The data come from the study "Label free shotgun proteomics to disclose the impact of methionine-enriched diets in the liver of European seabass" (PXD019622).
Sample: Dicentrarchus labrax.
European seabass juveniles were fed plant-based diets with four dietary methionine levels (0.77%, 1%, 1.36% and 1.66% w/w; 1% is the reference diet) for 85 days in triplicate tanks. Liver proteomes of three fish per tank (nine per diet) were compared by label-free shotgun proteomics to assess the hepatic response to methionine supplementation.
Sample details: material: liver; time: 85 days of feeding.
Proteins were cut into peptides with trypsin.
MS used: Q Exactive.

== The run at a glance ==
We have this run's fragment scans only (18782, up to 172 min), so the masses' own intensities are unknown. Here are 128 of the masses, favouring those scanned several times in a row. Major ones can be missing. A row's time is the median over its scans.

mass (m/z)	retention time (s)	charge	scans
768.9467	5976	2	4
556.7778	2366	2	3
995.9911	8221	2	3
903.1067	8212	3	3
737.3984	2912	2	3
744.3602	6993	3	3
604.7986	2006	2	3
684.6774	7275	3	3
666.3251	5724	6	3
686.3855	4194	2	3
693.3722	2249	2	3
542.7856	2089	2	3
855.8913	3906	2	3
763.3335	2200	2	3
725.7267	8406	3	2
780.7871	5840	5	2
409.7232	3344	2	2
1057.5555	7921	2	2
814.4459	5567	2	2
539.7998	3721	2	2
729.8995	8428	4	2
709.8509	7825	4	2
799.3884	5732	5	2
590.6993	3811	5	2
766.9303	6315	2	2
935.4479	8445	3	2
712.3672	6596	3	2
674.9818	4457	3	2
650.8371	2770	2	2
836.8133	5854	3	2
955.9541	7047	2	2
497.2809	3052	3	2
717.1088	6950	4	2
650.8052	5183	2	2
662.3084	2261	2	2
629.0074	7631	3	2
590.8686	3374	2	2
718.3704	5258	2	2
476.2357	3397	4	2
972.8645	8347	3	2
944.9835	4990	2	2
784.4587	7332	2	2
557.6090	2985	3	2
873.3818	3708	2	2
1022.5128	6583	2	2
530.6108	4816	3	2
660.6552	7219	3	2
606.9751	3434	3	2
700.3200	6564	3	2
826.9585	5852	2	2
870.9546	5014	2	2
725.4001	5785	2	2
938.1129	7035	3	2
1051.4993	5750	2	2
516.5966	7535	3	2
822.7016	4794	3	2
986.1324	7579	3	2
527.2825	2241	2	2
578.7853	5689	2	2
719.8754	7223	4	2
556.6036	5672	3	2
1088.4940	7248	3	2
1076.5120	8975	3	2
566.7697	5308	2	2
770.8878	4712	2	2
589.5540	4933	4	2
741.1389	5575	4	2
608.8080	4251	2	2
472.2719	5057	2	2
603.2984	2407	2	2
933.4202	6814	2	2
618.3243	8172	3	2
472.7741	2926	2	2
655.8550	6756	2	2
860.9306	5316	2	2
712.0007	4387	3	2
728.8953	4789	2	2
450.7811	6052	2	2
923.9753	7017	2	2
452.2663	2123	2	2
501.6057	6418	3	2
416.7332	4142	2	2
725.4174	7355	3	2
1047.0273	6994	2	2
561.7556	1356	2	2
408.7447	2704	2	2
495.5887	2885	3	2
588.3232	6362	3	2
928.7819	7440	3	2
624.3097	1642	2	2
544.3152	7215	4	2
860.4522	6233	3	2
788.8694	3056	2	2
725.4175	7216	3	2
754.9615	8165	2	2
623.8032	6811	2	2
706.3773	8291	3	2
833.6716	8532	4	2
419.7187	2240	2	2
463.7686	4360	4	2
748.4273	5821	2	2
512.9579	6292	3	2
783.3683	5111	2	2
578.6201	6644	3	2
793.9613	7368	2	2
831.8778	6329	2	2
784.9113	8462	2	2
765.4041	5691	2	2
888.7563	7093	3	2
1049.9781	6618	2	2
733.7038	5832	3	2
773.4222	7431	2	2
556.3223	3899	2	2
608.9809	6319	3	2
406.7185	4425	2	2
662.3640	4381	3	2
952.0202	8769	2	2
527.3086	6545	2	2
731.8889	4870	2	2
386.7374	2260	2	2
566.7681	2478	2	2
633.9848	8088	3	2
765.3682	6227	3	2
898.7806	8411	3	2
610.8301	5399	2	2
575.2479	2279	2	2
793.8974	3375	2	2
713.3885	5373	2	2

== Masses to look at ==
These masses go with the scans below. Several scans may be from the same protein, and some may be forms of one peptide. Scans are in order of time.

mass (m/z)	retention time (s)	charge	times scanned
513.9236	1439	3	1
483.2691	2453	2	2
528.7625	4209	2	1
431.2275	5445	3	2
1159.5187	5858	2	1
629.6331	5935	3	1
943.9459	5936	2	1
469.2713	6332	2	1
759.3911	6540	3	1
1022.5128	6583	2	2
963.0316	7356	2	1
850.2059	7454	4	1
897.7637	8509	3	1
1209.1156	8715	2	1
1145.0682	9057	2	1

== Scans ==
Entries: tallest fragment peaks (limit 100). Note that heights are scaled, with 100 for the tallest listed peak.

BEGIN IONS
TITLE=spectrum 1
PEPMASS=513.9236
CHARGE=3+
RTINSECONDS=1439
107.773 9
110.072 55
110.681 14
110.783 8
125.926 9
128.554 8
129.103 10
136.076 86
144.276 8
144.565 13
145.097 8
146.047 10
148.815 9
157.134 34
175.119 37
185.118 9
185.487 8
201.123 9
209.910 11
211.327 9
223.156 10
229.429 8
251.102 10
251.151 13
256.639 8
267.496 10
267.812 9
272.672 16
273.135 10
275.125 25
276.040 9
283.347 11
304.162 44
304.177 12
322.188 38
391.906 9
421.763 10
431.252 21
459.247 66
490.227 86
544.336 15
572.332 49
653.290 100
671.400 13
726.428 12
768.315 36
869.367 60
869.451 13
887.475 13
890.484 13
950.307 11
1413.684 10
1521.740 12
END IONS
Fragment annotation: 175.119 [y1] | 304.162 [y2] | 490.227 [y4] | 653.290 [y5] | 768.315 [y6] | 869.367 [y7] | 322.188 [b3] | 459.247 [b4] | 572.332 [b5] | 671.400 [b6] | 887.475 [b8] | 304.177 [b3-H2O] | 157.134 [a2] | 431.252 [a4] | 544.336 [a5] | 201.123 [VT internal] | 223.156 [IH-CO internal] | 251.151 [IH internal] | 275.125 [HH internal] | 110.072 [immonium H] | 136.076 [immonium Y]
Peptide candidates:
  AIHHIVTDYGEER (0.99)
Protein: N-acetylmuramoyl-L-alanine amidase (pglyrp2, A0A8P4G1N3)

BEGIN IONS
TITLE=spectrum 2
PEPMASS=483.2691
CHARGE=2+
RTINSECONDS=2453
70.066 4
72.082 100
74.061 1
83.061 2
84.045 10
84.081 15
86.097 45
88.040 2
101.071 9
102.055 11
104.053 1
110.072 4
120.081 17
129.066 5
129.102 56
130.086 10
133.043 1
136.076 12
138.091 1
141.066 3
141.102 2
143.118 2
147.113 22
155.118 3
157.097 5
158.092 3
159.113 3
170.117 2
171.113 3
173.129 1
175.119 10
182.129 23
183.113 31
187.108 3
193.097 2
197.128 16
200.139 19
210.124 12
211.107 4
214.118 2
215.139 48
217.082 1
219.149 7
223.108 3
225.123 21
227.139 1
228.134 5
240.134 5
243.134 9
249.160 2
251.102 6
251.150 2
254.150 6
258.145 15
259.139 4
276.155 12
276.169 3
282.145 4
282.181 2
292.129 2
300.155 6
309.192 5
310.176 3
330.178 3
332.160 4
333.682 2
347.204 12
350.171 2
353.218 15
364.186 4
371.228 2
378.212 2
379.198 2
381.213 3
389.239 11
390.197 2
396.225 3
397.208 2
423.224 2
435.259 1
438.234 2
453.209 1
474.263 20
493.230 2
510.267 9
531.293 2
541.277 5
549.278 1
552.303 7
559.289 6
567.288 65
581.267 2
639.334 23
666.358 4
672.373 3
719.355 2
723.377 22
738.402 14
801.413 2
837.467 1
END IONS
Fragment annotation: 147.113 [y1] | 276.155 [y2] | 389.239 [y3] | 552.303 [y4] | 639.334 [y5] | 738.402 [y6] | 837.467 [y7] | 228.134 [b2] | 129.102 [y1-H2O] | 130.086 [y1-NH3] | 258.145 [y2-H2O] | 371.228 [y3-H2O] | 210.124 [b2-H2O] | 211.107 [b2-NH3] | 309.192 [b3-H2O] | 310.176 [b3-NH3] | 396.225 [b4-H2O] | 397.208 [b4-NH3] | 559.289 [b5-H2O] | 672.373 [b6-H2O] | 801.413 [b7-H2O] | 101.071 [a1] | 200.139 [a2] | 474.263 [parent-H2O^2] | 159.113 [VS-CO internal] | 187.108 [VS internal] | 215.139 [LE-CO internal] | 223.108 [SY-CO internal] | 225.123 [LE-H2O internal] | 243.134 [LE internal] | 251.102 [SY internal] | 332.160 [VSY-H2O internal] | 350.171 [VSY internal] | 364.186 [SYL internal] | 493.230 [SYLE internal] | 72.082 [immonium V] | 84.045 [immonium E-H2O] | 84.081 [immonium K-NH3] | 86.097 [immonium L/I] | 102.055 [immonium E] | 136.076 [immonium Y]
Peptide candidates:
  QVVSYLEK (0.99)
Protein: Cytosolic non-specific dipeptidase (cndp2, A0A8C4EXP8)

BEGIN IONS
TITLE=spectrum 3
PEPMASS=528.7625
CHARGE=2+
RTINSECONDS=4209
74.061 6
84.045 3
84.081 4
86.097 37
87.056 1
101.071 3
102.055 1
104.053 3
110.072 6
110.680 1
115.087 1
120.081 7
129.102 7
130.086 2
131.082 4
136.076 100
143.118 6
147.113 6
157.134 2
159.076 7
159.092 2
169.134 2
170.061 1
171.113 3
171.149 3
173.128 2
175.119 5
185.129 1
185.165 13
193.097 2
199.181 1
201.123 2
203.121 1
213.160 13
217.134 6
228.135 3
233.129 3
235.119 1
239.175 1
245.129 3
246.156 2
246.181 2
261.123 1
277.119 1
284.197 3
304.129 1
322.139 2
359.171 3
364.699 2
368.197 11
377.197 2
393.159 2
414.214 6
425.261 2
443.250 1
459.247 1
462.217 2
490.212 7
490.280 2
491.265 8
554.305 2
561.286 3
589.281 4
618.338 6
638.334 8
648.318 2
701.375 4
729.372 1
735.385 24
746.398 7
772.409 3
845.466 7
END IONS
Fragment annotation: 147.113 [y1] | 246.181 [y2] | 491.265 [y5] | 638.334 [y6] | 735.385 [y7] | 368.197 [y7^2] | 159.076 [b2] | 322.139 [b3] | 129.102 [y1-H2O] | 130.086 [y1-NH3] | 304.129 [b3-H2O] | 74.061 [a1] | 131.082 [a2] | 217.134 [PF-CO internal] | 233.129 [YP-CO internal] | 245.129 [PF internal] | 261.123 [YP internal] | 359.171 [PFGG internal] | 393.159 [FGGM internal] | 490.212 [PFGGM internal] | 589.281 [PFGGMV internal] | 84.081 [immonium K-NH3] | 104.053 [immonium M] | 120.081 [immonium F] | 136.076 [immonium Y]
Peptide candidates:
  TGYPFGGMVK (0.99)
Protein: Anion exchange protein (A0A8C4NLS8)

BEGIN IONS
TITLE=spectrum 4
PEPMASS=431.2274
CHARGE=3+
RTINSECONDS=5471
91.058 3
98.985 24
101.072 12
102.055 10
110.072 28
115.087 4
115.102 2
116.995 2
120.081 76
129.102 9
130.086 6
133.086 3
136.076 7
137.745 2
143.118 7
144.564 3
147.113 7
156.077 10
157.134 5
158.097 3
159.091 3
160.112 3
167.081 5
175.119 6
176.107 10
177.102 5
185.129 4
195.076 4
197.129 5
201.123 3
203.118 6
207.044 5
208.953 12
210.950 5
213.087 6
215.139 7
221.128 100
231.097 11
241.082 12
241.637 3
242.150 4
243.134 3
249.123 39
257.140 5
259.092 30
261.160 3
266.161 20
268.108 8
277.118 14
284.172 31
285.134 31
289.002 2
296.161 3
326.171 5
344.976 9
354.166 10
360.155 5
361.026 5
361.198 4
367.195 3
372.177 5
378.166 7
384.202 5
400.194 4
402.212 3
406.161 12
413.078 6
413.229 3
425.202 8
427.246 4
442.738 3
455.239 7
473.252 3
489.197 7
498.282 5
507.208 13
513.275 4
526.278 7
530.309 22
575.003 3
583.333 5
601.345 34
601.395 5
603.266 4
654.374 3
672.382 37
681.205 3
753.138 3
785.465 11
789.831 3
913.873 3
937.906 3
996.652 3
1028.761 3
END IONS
Fragment annotation: 147.113 [y1] | 284.172 [y2] | 530.309 [y4] | 601.345 [y5] | 672.382 [y6] | 785.465 [y7] | 249.123 [b2] | 378.166 [b3] | 507.208 [b4] | 129.102 [y1-H2O] | 130.086 [y1-NH3] | 266.161 [y2-H2O] | 413.229 [y3-H2O] | 360.155 [b3-H2O] | 489.197 [b4-H2O] | 221.128 [a2] | 157.134 [IA-CO internal] | 185.129 [IA internal] | 215.139 [EI-CO internal] | 231.097 [EE-CO internal] | 241.082 [EE-H2O internal] | 242.150 [AAV internal] | 243.134 [EI internal] | 257.140 [FH-CO internal] | 259.092 [EE internal] | 277.118 [FE internal] | 285.134 [FH internal] | 354.166 [EEI-H2O internal] | 372.177 [EEI internal] | 384.202 [VFH internal] | 406.161 [FEE internal] | 455.239 [AVFH internal] | 102.055 [immonium E] | 110.072 [immonium H] | 120.081 [immonium F]
Peptide candidates:
  TFEEIAAVFHK (0.99)
Protein: Solute carrier family 2 facilitated glucose transporter member 2 (GLUT-2, A8QIF7)

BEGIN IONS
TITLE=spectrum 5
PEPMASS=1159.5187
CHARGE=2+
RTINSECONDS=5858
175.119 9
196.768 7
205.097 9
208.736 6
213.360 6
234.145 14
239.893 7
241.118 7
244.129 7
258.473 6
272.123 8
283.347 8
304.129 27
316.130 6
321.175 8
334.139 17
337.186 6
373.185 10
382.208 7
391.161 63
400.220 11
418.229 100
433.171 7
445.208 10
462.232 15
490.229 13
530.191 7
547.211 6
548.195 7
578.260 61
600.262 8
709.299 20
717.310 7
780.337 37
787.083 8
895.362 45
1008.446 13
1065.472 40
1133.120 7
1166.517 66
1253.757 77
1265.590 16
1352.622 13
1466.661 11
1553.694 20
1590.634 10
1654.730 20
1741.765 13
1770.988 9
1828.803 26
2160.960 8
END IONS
Fragment annotation: 234.145 [y2] | 321.175 [y3] | 418.229 [y4] | 578.260 [y5] | 709.299 [y6] | 780.337 [y7] | 895.362 [y8] | 1008.446 [y9] | 1065.472 [y10] | 1166.517 [y11] | 1265.590 [y12] | 1352.622 [y13] | 1466.661 [y14] | 1553.694 [y15] | 1654.730 [y16] | 1741.765 [y17] | 1828.803 [y18] | 334.139 [b3] | 391.161 [b4] | 490.229 [b5] | 400.220 [y4-H2O] | 316.130 [b3-H2O] | 462.232 [a5] | 205.097 [FG internal] | 244.129 [GVS internal] | 272.123 [PSS internal]
Peptide candidates:
  DAFGVSSTSNSVTGIDAMC[Carbamidomethyl]PSSK (0.99)
Protein: Eukaryotic translation initiation factor 3 subunit J (EIF3J, A0A8C4HWV0)

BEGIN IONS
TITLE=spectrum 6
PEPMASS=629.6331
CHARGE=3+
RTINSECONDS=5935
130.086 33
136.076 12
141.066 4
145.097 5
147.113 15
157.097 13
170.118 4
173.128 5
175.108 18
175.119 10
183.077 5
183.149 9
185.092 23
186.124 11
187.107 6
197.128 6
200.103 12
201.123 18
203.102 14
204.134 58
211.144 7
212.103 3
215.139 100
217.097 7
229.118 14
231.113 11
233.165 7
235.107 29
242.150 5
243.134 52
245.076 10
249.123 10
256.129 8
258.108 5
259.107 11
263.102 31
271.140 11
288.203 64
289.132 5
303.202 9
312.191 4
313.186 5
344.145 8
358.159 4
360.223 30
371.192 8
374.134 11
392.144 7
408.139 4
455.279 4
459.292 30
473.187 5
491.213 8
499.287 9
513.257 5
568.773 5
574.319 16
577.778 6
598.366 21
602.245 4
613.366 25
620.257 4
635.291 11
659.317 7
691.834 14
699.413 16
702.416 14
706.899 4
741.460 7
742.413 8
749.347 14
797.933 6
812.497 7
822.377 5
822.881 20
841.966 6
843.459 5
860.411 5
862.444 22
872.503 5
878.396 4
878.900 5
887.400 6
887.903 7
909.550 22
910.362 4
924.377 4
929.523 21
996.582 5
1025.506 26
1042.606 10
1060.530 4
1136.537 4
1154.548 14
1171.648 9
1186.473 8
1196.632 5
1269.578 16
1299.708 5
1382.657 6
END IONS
Fragment annotation: 147.113 [y1] | 204.134 [y2] | 303.202 [y3] | 360.223 [y4] | 459.292 [y5] | 574.319 [y6] | 702.416 [y7] | 862.444 [y8] | 1025.506 [y9] | 513.257 [y9^2] | 1154.548 [y10] | 577.778 [y10^2] | 1269.578 [y11] | 635.291 [y11^2] | 1382.657 [y12] | 691.834 [y12^2] | 749.347 [y13^2] | 822.881 [y14^2] | 887.400 [y15^2] | 243.134 [b2] | 130.086 [y1-NH3] | 186.124 [y2-H2O] | 187.107 [y2-NH3] | 1136.537 [y10-H2O] | 568.773 [y10-H2O^2] | 878.396 [y15-H2O^2] | 215.139 [a2] | 157.097 [VG internal] | 201.123 [DL-CO internal] | 229.118 [DL internal] | 235.107 [FD-CO internal] | 245.076 [DE internal] | 263.102 [FD internal] | 289.132 [C[Carbamidomethyl]K internal] | 313.186 [VGVG internal] | 344.145 [DLD internal] | 358.159 [LDE internal] | 371.192 [DVGV internal] | 374.134 [EFD-H2O internal] | 392.144 [EFD internal] | 408.139 [DEY internal] | 473.187 [DLDE internal] | 491.213 [FDLD internal] | 136.076 [immonium Y] | 878.900 [y15-H2O^2+i] | 887.903 [y15^2+i]
Peptide candidates:
  IEFDLDEYC[Carbamidomethyl]KDVGVGK (0.99)
Protein: Cytosolic non-specific dipeptidase (cndp2, A0A8C4EXP8)

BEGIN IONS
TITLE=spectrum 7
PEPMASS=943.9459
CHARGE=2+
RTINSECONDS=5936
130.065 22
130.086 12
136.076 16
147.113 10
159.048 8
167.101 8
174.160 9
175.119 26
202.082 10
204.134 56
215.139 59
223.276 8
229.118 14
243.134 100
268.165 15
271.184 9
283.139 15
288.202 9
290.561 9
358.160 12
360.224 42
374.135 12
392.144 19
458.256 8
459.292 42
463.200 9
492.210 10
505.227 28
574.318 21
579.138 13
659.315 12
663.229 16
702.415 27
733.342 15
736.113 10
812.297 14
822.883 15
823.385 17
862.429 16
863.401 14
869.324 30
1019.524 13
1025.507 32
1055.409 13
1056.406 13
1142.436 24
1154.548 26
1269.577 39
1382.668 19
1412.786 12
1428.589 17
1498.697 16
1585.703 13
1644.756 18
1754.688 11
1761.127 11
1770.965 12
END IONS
The same neutral mass as scan 6, in a different charge state and at about the same time. Shared peaks include scan 6's y5, y6, y7, y9, y10, y11, y12 and y14^2.
Fragment annotation: 147.113 [y1] | 204.134 [y2] | 360.224 [y4] | 459.292 [y5] | 574.318 [y6] | 702.415 [y7] | 1025.507 [y9] | 1154.548 [y10] | 1269.577 [y11] | 1382.668 [y12] | 1644.756 [y14] | 822.883 [y14^2] | 243.134 [b2] | 505.227 [b4] | 733.342 [b6] | 1428.589 [b11] | 130.086 [y1-NH3] | 215.139 [a2] | 229.118 [DL internal] | 358.160 [LDE internal] | 374.135 [EFD-H2O internal] | 392.144 [EFD internal] | 136.076 [immonium Y] | 823.385 [y14^2+i]
Peptide candidates:
  IEFDLDEYC[Carbamidomethyl]KDVGVGK (0.99)
Protein: Cytosolic non-specific dipeptidase (cndp2, A0A8C4EXP8)

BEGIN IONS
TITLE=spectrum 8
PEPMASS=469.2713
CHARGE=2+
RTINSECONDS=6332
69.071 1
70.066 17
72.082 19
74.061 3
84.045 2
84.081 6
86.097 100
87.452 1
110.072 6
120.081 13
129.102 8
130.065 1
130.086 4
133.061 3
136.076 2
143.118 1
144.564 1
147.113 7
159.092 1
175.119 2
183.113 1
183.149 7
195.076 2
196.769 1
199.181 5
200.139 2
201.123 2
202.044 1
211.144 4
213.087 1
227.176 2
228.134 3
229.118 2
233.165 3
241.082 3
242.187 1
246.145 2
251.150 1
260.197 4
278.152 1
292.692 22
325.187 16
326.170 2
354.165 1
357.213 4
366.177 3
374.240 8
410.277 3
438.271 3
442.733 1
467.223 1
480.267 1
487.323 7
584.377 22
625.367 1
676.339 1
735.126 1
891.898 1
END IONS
Fragment annotation: 147.113 [y1] | 260.197 [y2] | 374.240 [y3] | 487.323 [y4] | 584.377 [y5] | 292.692 [y5^2] | 241.082 [b2] | 354.165 [b3] | 129.102 [y1-H2O] | 130.086 [y1-NH3] | 242.187 [y2-H2O] | 357.213 [y3-NH3] | 84.045 [a1] | 213.087 [a2] | 326.170 [a3] | 183.149 [LP-CO internal] | 200.139 [IN-CO internal] | 211.144 [LP internal] | 228.134 [IN internal] | 325.187 [PIN internal] | 438.271 [LPIN internal] | 70.066 [immonium P] | 84.081 [immonium K-NH3] | 86.097 [immonium L/I]
Peptide candidates:
  [Gln->pyro-Glu]-QELPINIK (0.99)
Protein: Cytosolic non-specific dipeptidase (cndp2, A0A8C4EXP8)

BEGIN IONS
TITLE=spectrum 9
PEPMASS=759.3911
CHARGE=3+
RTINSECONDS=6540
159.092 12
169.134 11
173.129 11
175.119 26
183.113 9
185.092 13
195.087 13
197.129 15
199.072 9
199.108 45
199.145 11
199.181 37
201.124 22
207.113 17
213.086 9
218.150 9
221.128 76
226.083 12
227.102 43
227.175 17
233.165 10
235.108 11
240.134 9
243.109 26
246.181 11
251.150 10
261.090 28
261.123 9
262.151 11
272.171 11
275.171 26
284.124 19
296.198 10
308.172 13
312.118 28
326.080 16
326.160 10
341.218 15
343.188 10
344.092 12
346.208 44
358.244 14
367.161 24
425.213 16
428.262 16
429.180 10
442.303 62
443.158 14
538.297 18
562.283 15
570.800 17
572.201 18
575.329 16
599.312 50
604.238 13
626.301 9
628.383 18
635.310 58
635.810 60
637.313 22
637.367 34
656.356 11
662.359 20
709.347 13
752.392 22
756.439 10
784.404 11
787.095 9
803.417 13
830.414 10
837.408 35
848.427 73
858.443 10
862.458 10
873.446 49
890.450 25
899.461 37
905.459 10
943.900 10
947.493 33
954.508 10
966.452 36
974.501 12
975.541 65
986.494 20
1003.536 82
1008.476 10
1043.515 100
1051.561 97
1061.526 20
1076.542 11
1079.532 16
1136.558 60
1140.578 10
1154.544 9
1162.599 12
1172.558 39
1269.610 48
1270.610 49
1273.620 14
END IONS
Fragment annotation: 218.150 [y2] | 275.171 [y3] | 346.208 [y4] | 562.283 [y6] | 709.347 [y7] | 837.408 [y9] | 966.452 [y10] | 1079.532 [y11] | 1136.558 [y12] | 1273.620 [y13] | 637.313 [y13^2] | 343.188 [b2] | 803.417 [b6] | 890.450 [b7] | 1003.536 [b8] | 570.800 [b9^2] | 599.312 [b10^2] | 784.404 [b14^2] | 201.124 [y2-NH3] | 1061.526 [y11-H2O] | 326.160 [b2-NH3] | 862.458 [a7] | 975.541 [a8] | 308.172 [LHG internal] | 159.092 [immonium W]
Peptide candidates:
  WRYPSLSLHGIEGAFSEAGAK (0.90)
Protein: Cytosolic non-specific dipeptidase (cndp2, A0A8C4EXP8)
Apparently also in the isolation window: TFPEGSFDVIYSR/2 at m/z 759.37, with 175.119 [y1] | 262.151 [y2] | 425.213 [y3] | 538.297 [y4] | 637.367 [y5] | 752.392 [y6] | 899.461 [y7] | 986.494 [y8] | 1043.515 [y9] | 1172.558 [y10] | 1269.610 [y11]

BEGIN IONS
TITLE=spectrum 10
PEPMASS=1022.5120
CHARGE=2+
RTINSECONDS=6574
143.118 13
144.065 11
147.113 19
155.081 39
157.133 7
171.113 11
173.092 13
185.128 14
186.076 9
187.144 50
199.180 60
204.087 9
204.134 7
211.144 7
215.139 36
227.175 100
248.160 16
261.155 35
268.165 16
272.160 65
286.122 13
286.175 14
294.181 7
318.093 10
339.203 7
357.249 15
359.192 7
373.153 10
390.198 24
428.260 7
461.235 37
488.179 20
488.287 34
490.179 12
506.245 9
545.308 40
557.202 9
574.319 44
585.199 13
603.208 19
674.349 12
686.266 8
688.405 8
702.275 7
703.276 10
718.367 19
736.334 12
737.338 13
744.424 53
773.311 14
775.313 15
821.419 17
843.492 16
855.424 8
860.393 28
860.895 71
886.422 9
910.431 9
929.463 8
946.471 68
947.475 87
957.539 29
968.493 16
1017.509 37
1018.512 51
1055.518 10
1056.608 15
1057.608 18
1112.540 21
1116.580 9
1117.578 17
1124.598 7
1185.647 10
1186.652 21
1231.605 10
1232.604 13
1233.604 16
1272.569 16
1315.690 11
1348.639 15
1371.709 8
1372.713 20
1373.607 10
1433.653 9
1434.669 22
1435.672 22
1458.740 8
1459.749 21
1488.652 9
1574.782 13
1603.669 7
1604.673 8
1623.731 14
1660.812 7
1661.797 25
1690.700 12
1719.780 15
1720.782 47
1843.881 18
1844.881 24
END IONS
Fragment annotation: 147.113 [y1] | 248.160 [y2] | 506.245 [y4] | 736.334 [y6] | 946.471 [y8] | 1017.509 [y9] | 1116.580 [y10] | 1231.605 [y11] | 1433.653 [y13] | 227.175 [b2] | 359.192 [y3-H2O] | 910.431 [b9-H2O] | 199.180 [a2] | 1232.604 [y11+i] | 1233.604 [y11+2i]
Peptide candidates:
  ILVPGMSDDVAPLTEEETK (0.99)
Protein: Cytosolic non-specific dipeptidase (cndp2, A0A8C4EXP8)
Apparently also in the isolation window: TLGLSDSGEEVNVGILAEGGK/2 at m/z 1023.02, with 204.134 [y2] | 215.139 [b2] | 261.155 [y3] | 272.160 [b3] | 390.198 [y4] | 461.235 [y5] | 574.319 [y6] | 744.424 [y8] | 843.492 [y9] | 957.539 [y10] | 1056.608 [y11] | 1185.647 [y12] | 1371.709 [y14] | 1458.740 [y15]

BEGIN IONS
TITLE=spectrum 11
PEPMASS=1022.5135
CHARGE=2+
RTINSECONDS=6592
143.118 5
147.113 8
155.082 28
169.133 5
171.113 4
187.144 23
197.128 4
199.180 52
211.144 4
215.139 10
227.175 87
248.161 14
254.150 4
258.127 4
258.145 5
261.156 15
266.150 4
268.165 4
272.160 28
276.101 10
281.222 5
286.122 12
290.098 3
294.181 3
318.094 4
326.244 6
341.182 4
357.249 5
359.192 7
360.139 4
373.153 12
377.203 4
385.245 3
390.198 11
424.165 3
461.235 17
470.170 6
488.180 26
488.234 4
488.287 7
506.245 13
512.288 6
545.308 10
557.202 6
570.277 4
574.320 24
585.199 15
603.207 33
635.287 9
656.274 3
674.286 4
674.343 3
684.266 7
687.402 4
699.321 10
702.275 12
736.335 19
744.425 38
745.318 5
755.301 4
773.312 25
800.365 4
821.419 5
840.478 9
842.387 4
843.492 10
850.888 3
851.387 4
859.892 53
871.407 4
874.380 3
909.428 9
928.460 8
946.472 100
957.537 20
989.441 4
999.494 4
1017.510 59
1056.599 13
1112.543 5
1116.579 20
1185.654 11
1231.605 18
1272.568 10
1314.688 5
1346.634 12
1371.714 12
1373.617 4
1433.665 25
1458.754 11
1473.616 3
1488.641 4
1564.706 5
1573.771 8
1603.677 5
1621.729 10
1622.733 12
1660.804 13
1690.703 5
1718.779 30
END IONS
The same precursor as scan 10 and at about the same time. The peaks in common include scan 10's y2, y4, y6, y8, y9, y10, y11 and y13.
Fragment annotation: 147.113 [y1] | 248.161 [y2] | 377.203 [y3] | 506.245 [y4] | 635.287 [y5] | 736.335 [y6] | 946.472 [y8] | 1017.510 [y9] | 1116.579 [y10] | 1231.605 [y11] | 1346.634 [y12] | 1433.665 [y13] | 1564.706 [y14] | 1621.729 [y15] | 1718.779 [y16] | 859.892 [y16^2] | 909.428 [y17^2] | 227.175 [b2] | 326.244 [b3] | 359.192 [y3-H2O] | 488.234 [y4-H2O] | 999.494 [y9-H2O] | 850.888 [y16-H2O^2] | 851.387 [y16-NH3^2] | 199.180 [a2] | 143.118 [VA-CO internal] | 155.082 [PG internal] | 169.133 [VP-CO internal] | 171.113 [VA internal] | 187.144 [LT-CO internal] | 197.128 [VP internal] | 211.144 [PL internal] | 215.139 [LT internal] | 254.150 [VPG internal] | 268.165 [VAP internal] | 276.101 [GMS internal] | 286.122 [PGM internal] | 318.094 [SDD internal] | 360.139 [TEE internal] | 373.153 [PGMS internal] | 488.180 [PGMSD internal] | 570.277 [PLTEE internal] | 603.207 [PGMSDD internal] | 699.321 [PLTEEE internal] | 1622.733 [y15+i]
Peptide candidates:
  ILVPGMSDDVAPLTEEETK (0.99)
Protein: Cytosolic non-specific dipeptidase (cndp2, A0A8C4EXP8)

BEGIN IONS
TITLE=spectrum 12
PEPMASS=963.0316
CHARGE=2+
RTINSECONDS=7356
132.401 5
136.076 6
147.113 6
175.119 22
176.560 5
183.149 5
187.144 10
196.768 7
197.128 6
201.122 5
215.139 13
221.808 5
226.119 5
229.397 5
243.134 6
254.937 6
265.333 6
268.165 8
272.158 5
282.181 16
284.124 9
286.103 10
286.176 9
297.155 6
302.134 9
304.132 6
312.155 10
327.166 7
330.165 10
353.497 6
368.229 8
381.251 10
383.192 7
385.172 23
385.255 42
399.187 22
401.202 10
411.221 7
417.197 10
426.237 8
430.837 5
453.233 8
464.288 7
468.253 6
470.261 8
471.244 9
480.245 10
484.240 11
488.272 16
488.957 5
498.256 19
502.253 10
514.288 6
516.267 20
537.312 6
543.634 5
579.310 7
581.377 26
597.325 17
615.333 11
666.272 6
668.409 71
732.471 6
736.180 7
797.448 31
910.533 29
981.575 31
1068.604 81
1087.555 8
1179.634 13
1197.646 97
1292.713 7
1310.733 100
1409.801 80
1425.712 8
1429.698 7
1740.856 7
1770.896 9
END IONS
Fragment annotation: 175.119 [y1] | 385.255 [y3] | 581.377 [y5] | 668.409 [y6] | 797.448 [y7] | 910.533 [y8] | 981.575 [y9] | 1068.604 [y10] | 1197.646 [y11] | 1310.733 [y12] | 1409.801 [y13] | 215.139 [b2] | 330.165 [b3] | 417.197 [b4] | 516.267 [b5] | 615.333 [b6] | 368.229 [y3-NH3] | 1179.634 [y11-H2O] | 1292.713 [y12-H2O] | 197.128 [b2-H2O] | 312.155 [b3-H2O] | 399.187 [b4-H2O] | 498.256 [b5-H2O] | 597.325 [b6-H2O] | 187.144 [a2] | 488.272 [a5] | 243.134 [IE internal] | 268.165 [SVV-H2O internal] | 272.158 [SAL internal] | 284.124 [DSV-H2O internal] | 286.176 [SVV internal] | 302.134 [DSV internal] | 401.202 [DSVV internal]
Peptide candidates:
  LTDSVVIESALESPVPIR (0.99)
Protein: Anion exchange protein (A0A8C4NLS8)

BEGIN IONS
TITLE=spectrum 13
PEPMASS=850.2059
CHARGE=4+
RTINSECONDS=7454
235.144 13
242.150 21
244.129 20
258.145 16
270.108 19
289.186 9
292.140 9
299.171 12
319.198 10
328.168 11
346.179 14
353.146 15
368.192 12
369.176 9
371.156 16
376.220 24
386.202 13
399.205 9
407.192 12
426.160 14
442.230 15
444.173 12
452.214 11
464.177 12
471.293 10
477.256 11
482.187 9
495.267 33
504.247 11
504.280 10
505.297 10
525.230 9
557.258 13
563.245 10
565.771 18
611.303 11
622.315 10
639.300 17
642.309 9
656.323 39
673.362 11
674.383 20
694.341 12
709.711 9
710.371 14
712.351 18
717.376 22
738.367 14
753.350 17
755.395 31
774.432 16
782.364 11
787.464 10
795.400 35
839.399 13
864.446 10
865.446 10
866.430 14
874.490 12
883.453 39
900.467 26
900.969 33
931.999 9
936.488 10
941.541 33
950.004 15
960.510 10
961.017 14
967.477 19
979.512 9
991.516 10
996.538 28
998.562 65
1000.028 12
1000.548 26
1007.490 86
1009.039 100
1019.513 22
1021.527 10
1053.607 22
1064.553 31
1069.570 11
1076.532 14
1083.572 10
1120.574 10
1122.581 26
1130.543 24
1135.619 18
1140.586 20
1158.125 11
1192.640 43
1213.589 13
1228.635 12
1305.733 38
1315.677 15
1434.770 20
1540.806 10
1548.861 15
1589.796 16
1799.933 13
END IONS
Fragment annotation: 289.186 [y3] | 376.220 [y4] | 504.280 [y5] | 674.383 [y7] | 787.464 [y8] | 941.541 [y10] | 998.562 [y11] | 1135.619 [y12] | 1192.640 [y13] | 1305.733 [y14] | 1434.770 [y15] | 774.432 [y16^2] | 874.490 [y18^2] | 931.999 [y19^2] | 960.510 [y20^2] | 1009.039 [y21^2] | 1158.125 [y24^2] | 656.323 [b6] | 755.395 [b7] | 883.453 [b8] | 996.538 [b9] | 1083.572 [b10] | 1140.586 [b11] | 244.129 [y5-NH3^2] | 1000.028 [y21-H2O^2] | 1064.553 [y22-NH3^2] | 639.300 [b6-NH3] | 738.367 [b7-NH3] | 865.446 [b8-H2O] | 866.430 [b8-NH3] | 979.512 [b9-NH3] | 1122.581 [b11-H2O] | 242.150 [QL internal] | 258.145 [LSG internal] | 270.108 [PGD internal] | 292.140 [HGP internal] | 299.171 [AVQ internal] | 371.156 [PGDT internal] | 386.202 [QLSG internal] | 444.173 [EENA internal] | 961.017 [y20^2+i]
Peptide candidates:
  VLEENAVQLSGIQPGDTVLELGHGPGLGLQSAAK (0.99)
Protein: Zgc:194242 (A0A8C4HMD3)

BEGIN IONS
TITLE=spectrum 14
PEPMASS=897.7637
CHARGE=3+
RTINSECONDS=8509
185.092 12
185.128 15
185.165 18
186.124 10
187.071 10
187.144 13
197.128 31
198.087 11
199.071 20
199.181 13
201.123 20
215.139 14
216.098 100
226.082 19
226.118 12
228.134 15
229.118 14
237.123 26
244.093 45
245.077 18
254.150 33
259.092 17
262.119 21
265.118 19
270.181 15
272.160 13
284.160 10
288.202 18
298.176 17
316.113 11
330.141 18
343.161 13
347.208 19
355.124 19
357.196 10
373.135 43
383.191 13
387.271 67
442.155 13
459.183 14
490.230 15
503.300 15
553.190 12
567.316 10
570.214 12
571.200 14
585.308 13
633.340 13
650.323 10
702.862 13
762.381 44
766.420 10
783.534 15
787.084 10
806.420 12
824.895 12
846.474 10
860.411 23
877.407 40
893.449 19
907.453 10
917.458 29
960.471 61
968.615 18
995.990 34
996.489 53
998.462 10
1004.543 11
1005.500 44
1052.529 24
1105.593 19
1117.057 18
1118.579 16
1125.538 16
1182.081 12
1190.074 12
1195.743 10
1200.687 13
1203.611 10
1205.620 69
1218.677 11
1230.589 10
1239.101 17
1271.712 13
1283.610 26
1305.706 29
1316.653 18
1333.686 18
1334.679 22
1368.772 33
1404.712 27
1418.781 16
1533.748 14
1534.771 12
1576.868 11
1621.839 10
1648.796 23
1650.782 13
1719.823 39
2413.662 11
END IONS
Fragment annotation: 288.202 [y2] | 387.271 [y3] | 633.340 [y5] | 762.381 [y6] | 877.407 [y7] | 1005.500 [y8] | 1118.579 [y9] | 1205.620 [y10] | 1333.686 [y11] | 1404.712 [y12] | 702.862 [y12^2] | 1533.748 [y13] | 1648.796 [y14] | 824.895 [y14^2] | 1719.823 [y15] | 860.411 [y15^2] | 960.471 [y17^2] | 995.990 [y18^2] | 1052.529 [y19^2] | 1117.057 [y20^2] | 216.098 [b2] | 330.141 [b3] | 459.183 [b4] | 1316.653 [y11-NH3] | 198.087 [b2-H2O] | 199.071 [b2-NH3] | 442.155 [b4-NH3] | 570.214 [b5-H2O] | 571.200 [b5-NH3] | 185.128 [LA internal] | 187.071 [AD internal] | 201.123 [SL internal] | 226.082 [NE-H2O internal] | 244.093 [NE internal] | 245.077 [DE internal] | 254.150 [LAS-H2O internal] | 259.092 [EE internal] | 272.160 [LAS internal] | 316.113 [ADE internal] | 355.124 [NEE-H2O internal] | 373.135 [NEE internal] | 996.489 [y18^2+i] | 1334.679 [y11+i]
Peptide candidates:
  SQNEELASLADEAQSLKDEMDVLR (0.99)
Protein: Protein Hook homolog 3 (hook3, A0A8C4EG46)
Apparently also in the isolation window: VAVLGASGGIGQPLSLLLK/2 at m/z 897.05, with 270.181 [b3] | 783.534 [y7] | 968.615 [y9] | 1195.743 [y12]

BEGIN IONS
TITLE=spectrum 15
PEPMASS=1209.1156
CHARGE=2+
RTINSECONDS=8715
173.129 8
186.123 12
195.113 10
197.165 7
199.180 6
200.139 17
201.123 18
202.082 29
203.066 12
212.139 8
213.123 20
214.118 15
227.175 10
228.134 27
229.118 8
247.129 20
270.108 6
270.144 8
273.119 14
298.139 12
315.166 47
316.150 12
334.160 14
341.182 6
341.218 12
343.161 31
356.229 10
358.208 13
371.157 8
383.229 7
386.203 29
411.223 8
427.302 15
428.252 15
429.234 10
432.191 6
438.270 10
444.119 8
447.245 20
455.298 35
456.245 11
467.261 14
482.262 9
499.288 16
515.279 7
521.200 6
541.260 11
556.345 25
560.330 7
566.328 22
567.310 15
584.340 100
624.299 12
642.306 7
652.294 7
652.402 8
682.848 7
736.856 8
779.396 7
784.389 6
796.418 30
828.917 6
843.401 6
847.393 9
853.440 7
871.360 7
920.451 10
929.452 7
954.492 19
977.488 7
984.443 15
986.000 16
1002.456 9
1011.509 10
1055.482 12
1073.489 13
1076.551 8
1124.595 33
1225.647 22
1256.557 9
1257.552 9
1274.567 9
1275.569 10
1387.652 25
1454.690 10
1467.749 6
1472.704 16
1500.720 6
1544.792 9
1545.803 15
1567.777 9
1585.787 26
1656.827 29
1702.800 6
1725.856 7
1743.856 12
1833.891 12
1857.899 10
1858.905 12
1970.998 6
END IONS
Fragment annotation: 247.129 [y2] | 334.160 [y3] | 447.245 [y4] | 560.330 [y5] | 1833.891 [y18] | 356.229 [b3] | 455.298 [b4] | 584.340 [b5] | 796.418 [b7] | 853.440 [b8] | 954.492 [b9] | 1011.509 [b10] | 1124.595 [b11] | 1225.647 [b12] | 1472.704 [b14] | 736.856 [b14^2] | 1585.787 [b15] | 1656.827 [b16] | 828.917 [b16^2] | 1743.856 [b17] | 1857.899 [b18] | 929.452 [b18^2] | 1970.998 [b19] | 986.000 [b19^2] | 229.118 [y2-H2O] | 316.150 [y3-H2O] | 429.234 [y4-H2O] | 438.270 [b4-NH3] | 566.328 [b5-H2O] | 567.310 [b5-NH3] | 779.396 [b7-NH3] | 1454.690 [b14-H2O] | 1567.777 [b15-H2O] | 784.389 [b15-H2O^2] | 1725.856 [b17-H2O] | 920.451 [b18-H2O^2] | 977.488 [b19-NH3^2] | 427.302 [a4] | 556.345 [a5] | 173.129 [SL-CO internal] | 186.123 [NV-CO internal] | 199.180 [IL-CO internal] | 200.139 [IN-CO internal] | 201.123 [SL internal] | 202.082 [SN internal] | 203.066 [SD internal] | 214.118 [NV internal] | 227.175 [IL internal] | 228.134 [IN internal] | 270.108 [PDG internal] | 273.119 [ASN internal] | 315.166 [SNI internal] | 341.218 [NIL internal] | 343.161 [NVE internal] | 371.157 [PDGT internal] | 386.203 [LASN internal] | 428.252 [SNIL internal] | 432.191 [GLTC[Carbamidomethyl] internal] | 456.245 [INVE internal] | 541.260 [PDGTGL internal] | 1858.905 [b18+i]
Peptide candidates:
  KINVEPDGTGLTC[Carbamidomethyl]SLASNILSDL (0.99)
Protein: Peroxiredoxin-5 (A0A8K2A5E9)

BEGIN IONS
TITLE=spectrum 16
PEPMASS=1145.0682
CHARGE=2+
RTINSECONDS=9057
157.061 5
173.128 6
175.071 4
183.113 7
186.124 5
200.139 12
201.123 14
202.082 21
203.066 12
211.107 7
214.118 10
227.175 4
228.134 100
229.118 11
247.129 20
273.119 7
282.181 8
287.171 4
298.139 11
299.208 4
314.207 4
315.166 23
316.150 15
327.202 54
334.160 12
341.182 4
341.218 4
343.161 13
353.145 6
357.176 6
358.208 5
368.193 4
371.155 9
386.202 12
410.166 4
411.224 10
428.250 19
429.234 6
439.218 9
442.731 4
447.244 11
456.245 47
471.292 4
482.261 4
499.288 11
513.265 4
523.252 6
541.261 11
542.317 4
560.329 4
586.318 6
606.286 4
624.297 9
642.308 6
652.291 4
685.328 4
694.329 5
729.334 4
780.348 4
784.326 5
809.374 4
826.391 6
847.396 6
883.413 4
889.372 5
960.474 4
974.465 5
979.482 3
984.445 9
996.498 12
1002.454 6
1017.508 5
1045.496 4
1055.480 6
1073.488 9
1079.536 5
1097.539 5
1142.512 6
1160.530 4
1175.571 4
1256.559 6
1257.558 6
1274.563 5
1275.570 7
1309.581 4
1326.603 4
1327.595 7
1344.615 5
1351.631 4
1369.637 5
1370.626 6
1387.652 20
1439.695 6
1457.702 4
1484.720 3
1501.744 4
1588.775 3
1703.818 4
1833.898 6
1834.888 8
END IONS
Compared with scan 15, the neutral mass is about 128.09 Da lighter. The peaks in common include that scan's y2, y3, y4, y5 and y18. Shifted by that mass: scan 15's b3 to 228.134 (b2 here), b4 to 327.202 (b3 here), b5 to 456.245 (b4 here), b9 to 826.391 (b8 here), b10 to 883.413 (b9 here).
Fragment annotation: 247.129 [y2] | 334.160 [y3] | 447.244 [y4] | 560.329 [y5] | 1833.898 [y18] | 228.134 [b2] | 327.202 [b3] | 456.245 [b4] | 826.391 [b8] | 883.413 [b9] | 996.498 [b10] | 1097.539 [b11] | 1344.615 [b13] | 1457.702 [b14] | 229.118 [y2-H2O] | 316.150 [y3-H2O] | 429.234 [y4-H2O] | 542.317 [y5-H2O] | 211.107 [b2-NH3] | 439.218 [b4-NH3] | 809.374 [b8-NH3] | 1079.536 [b11-H2O] | 1326.603 [b13-H2O] | 200.139 [a2] | 299.208 [a3] | 428.250 [a4] | 173.128 [SL-CO internal] | 175.071 [SD-CO internal] | 183.113 [SL-H2O internal] | 186.124 [NV-CO internal] | 201.123 [SL internal] | 202.082 [SN internal] | 203.066 [SD internal] | 214.118 [NV internal] | 227.175 [IL internal] | 273.119 [ASN internal] | 314.207 [ILS internal] | 315.166 [SNI internal] | 341.218 [NIL internal] | 343.161 [NVE internal] | 371.155 [PDGT internal] | 386.202 [LASN internal] | 541.261 [PDGTGL internal] | 1834.888 [y18+i]
Peptide candidates:
  INVEPDGTGLTC[Carbamidomethyl]SLASNILSDL (0.99)
Protein: Peroxiredoxin-5 (A0A8K2A5E9)

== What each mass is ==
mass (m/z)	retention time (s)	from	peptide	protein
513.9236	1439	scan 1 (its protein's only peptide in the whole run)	AIHHIVTDYGEER	pglyrp2 (rests on one peptide)
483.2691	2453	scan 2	QVVSYLEK	cndp2
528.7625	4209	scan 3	TGYPFGGMVK	Anion exchange protein (A0A8C4NLS8)
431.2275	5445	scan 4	TFEEIAAVFHK	GLUT-2
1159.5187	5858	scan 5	DAFGVSSTSNSVTGIDAMC[Carbamidomethyl]PSSK	EIF3J
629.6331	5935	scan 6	IEFDLDEYC[Carbamidomethyl]KDVGVGK	cndp2
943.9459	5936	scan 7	IEFDLDEYC[Carbamidomethyl]KDVGVGK	cndp2
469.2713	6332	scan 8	[Gln->pyro-Glu]-QELPINIK	cndp2
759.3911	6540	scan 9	WRYPSLSLHGIEGAFSEAGAK	cndp2
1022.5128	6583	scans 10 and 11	ILVPGMSDDVAPLTEEETK	cndp2
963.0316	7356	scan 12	LTDSVVIESALESPVPIR	Anion exchange protein (A0A8C4NLS8)
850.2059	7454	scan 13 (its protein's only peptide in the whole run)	VLEENAVQLSGIQPGDTVLELGHGPGLGLQSAAK	Zgc:194242 (A0A8C4HMD3) (rests on one peptide)
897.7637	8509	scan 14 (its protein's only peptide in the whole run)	SQNEELASLADEAQSLKDEMDVLR	hook3 (rests on one peptide)
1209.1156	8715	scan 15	KINVEPDGTGLTC[Carbamidomethyl]SLASNILSDL	Peroxiredoxin-5 (A0A8K2A5E9)
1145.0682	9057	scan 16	INVEPDGTGLTC[Carbamidomethyl]SLASNILSDL	Peroxiredoxin-5 (A0A8K2A5E9)

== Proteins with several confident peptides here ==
- Scans 2, 6, 7, 8, 9, 10 and 11: 5 peptides of Cytosolic non-specific dipeptidase (cndp2, A0A8C4EXP8). These scans cover residues 152-159, 257-275, 280-295, 309-329 and 356-363 of its 469 residues.
- Scans 3 and 12: 2 peptides of Anion exchange protein (A0A8C4NLS8). These scans cover residues 224-241 and 355-364 of its 910 residues.
- Scans 15 and 16: 2 peptides of Peroxiredoxin-5 (A0A8K2A5E9). These scans cover residues 168-190 of its 190 residues.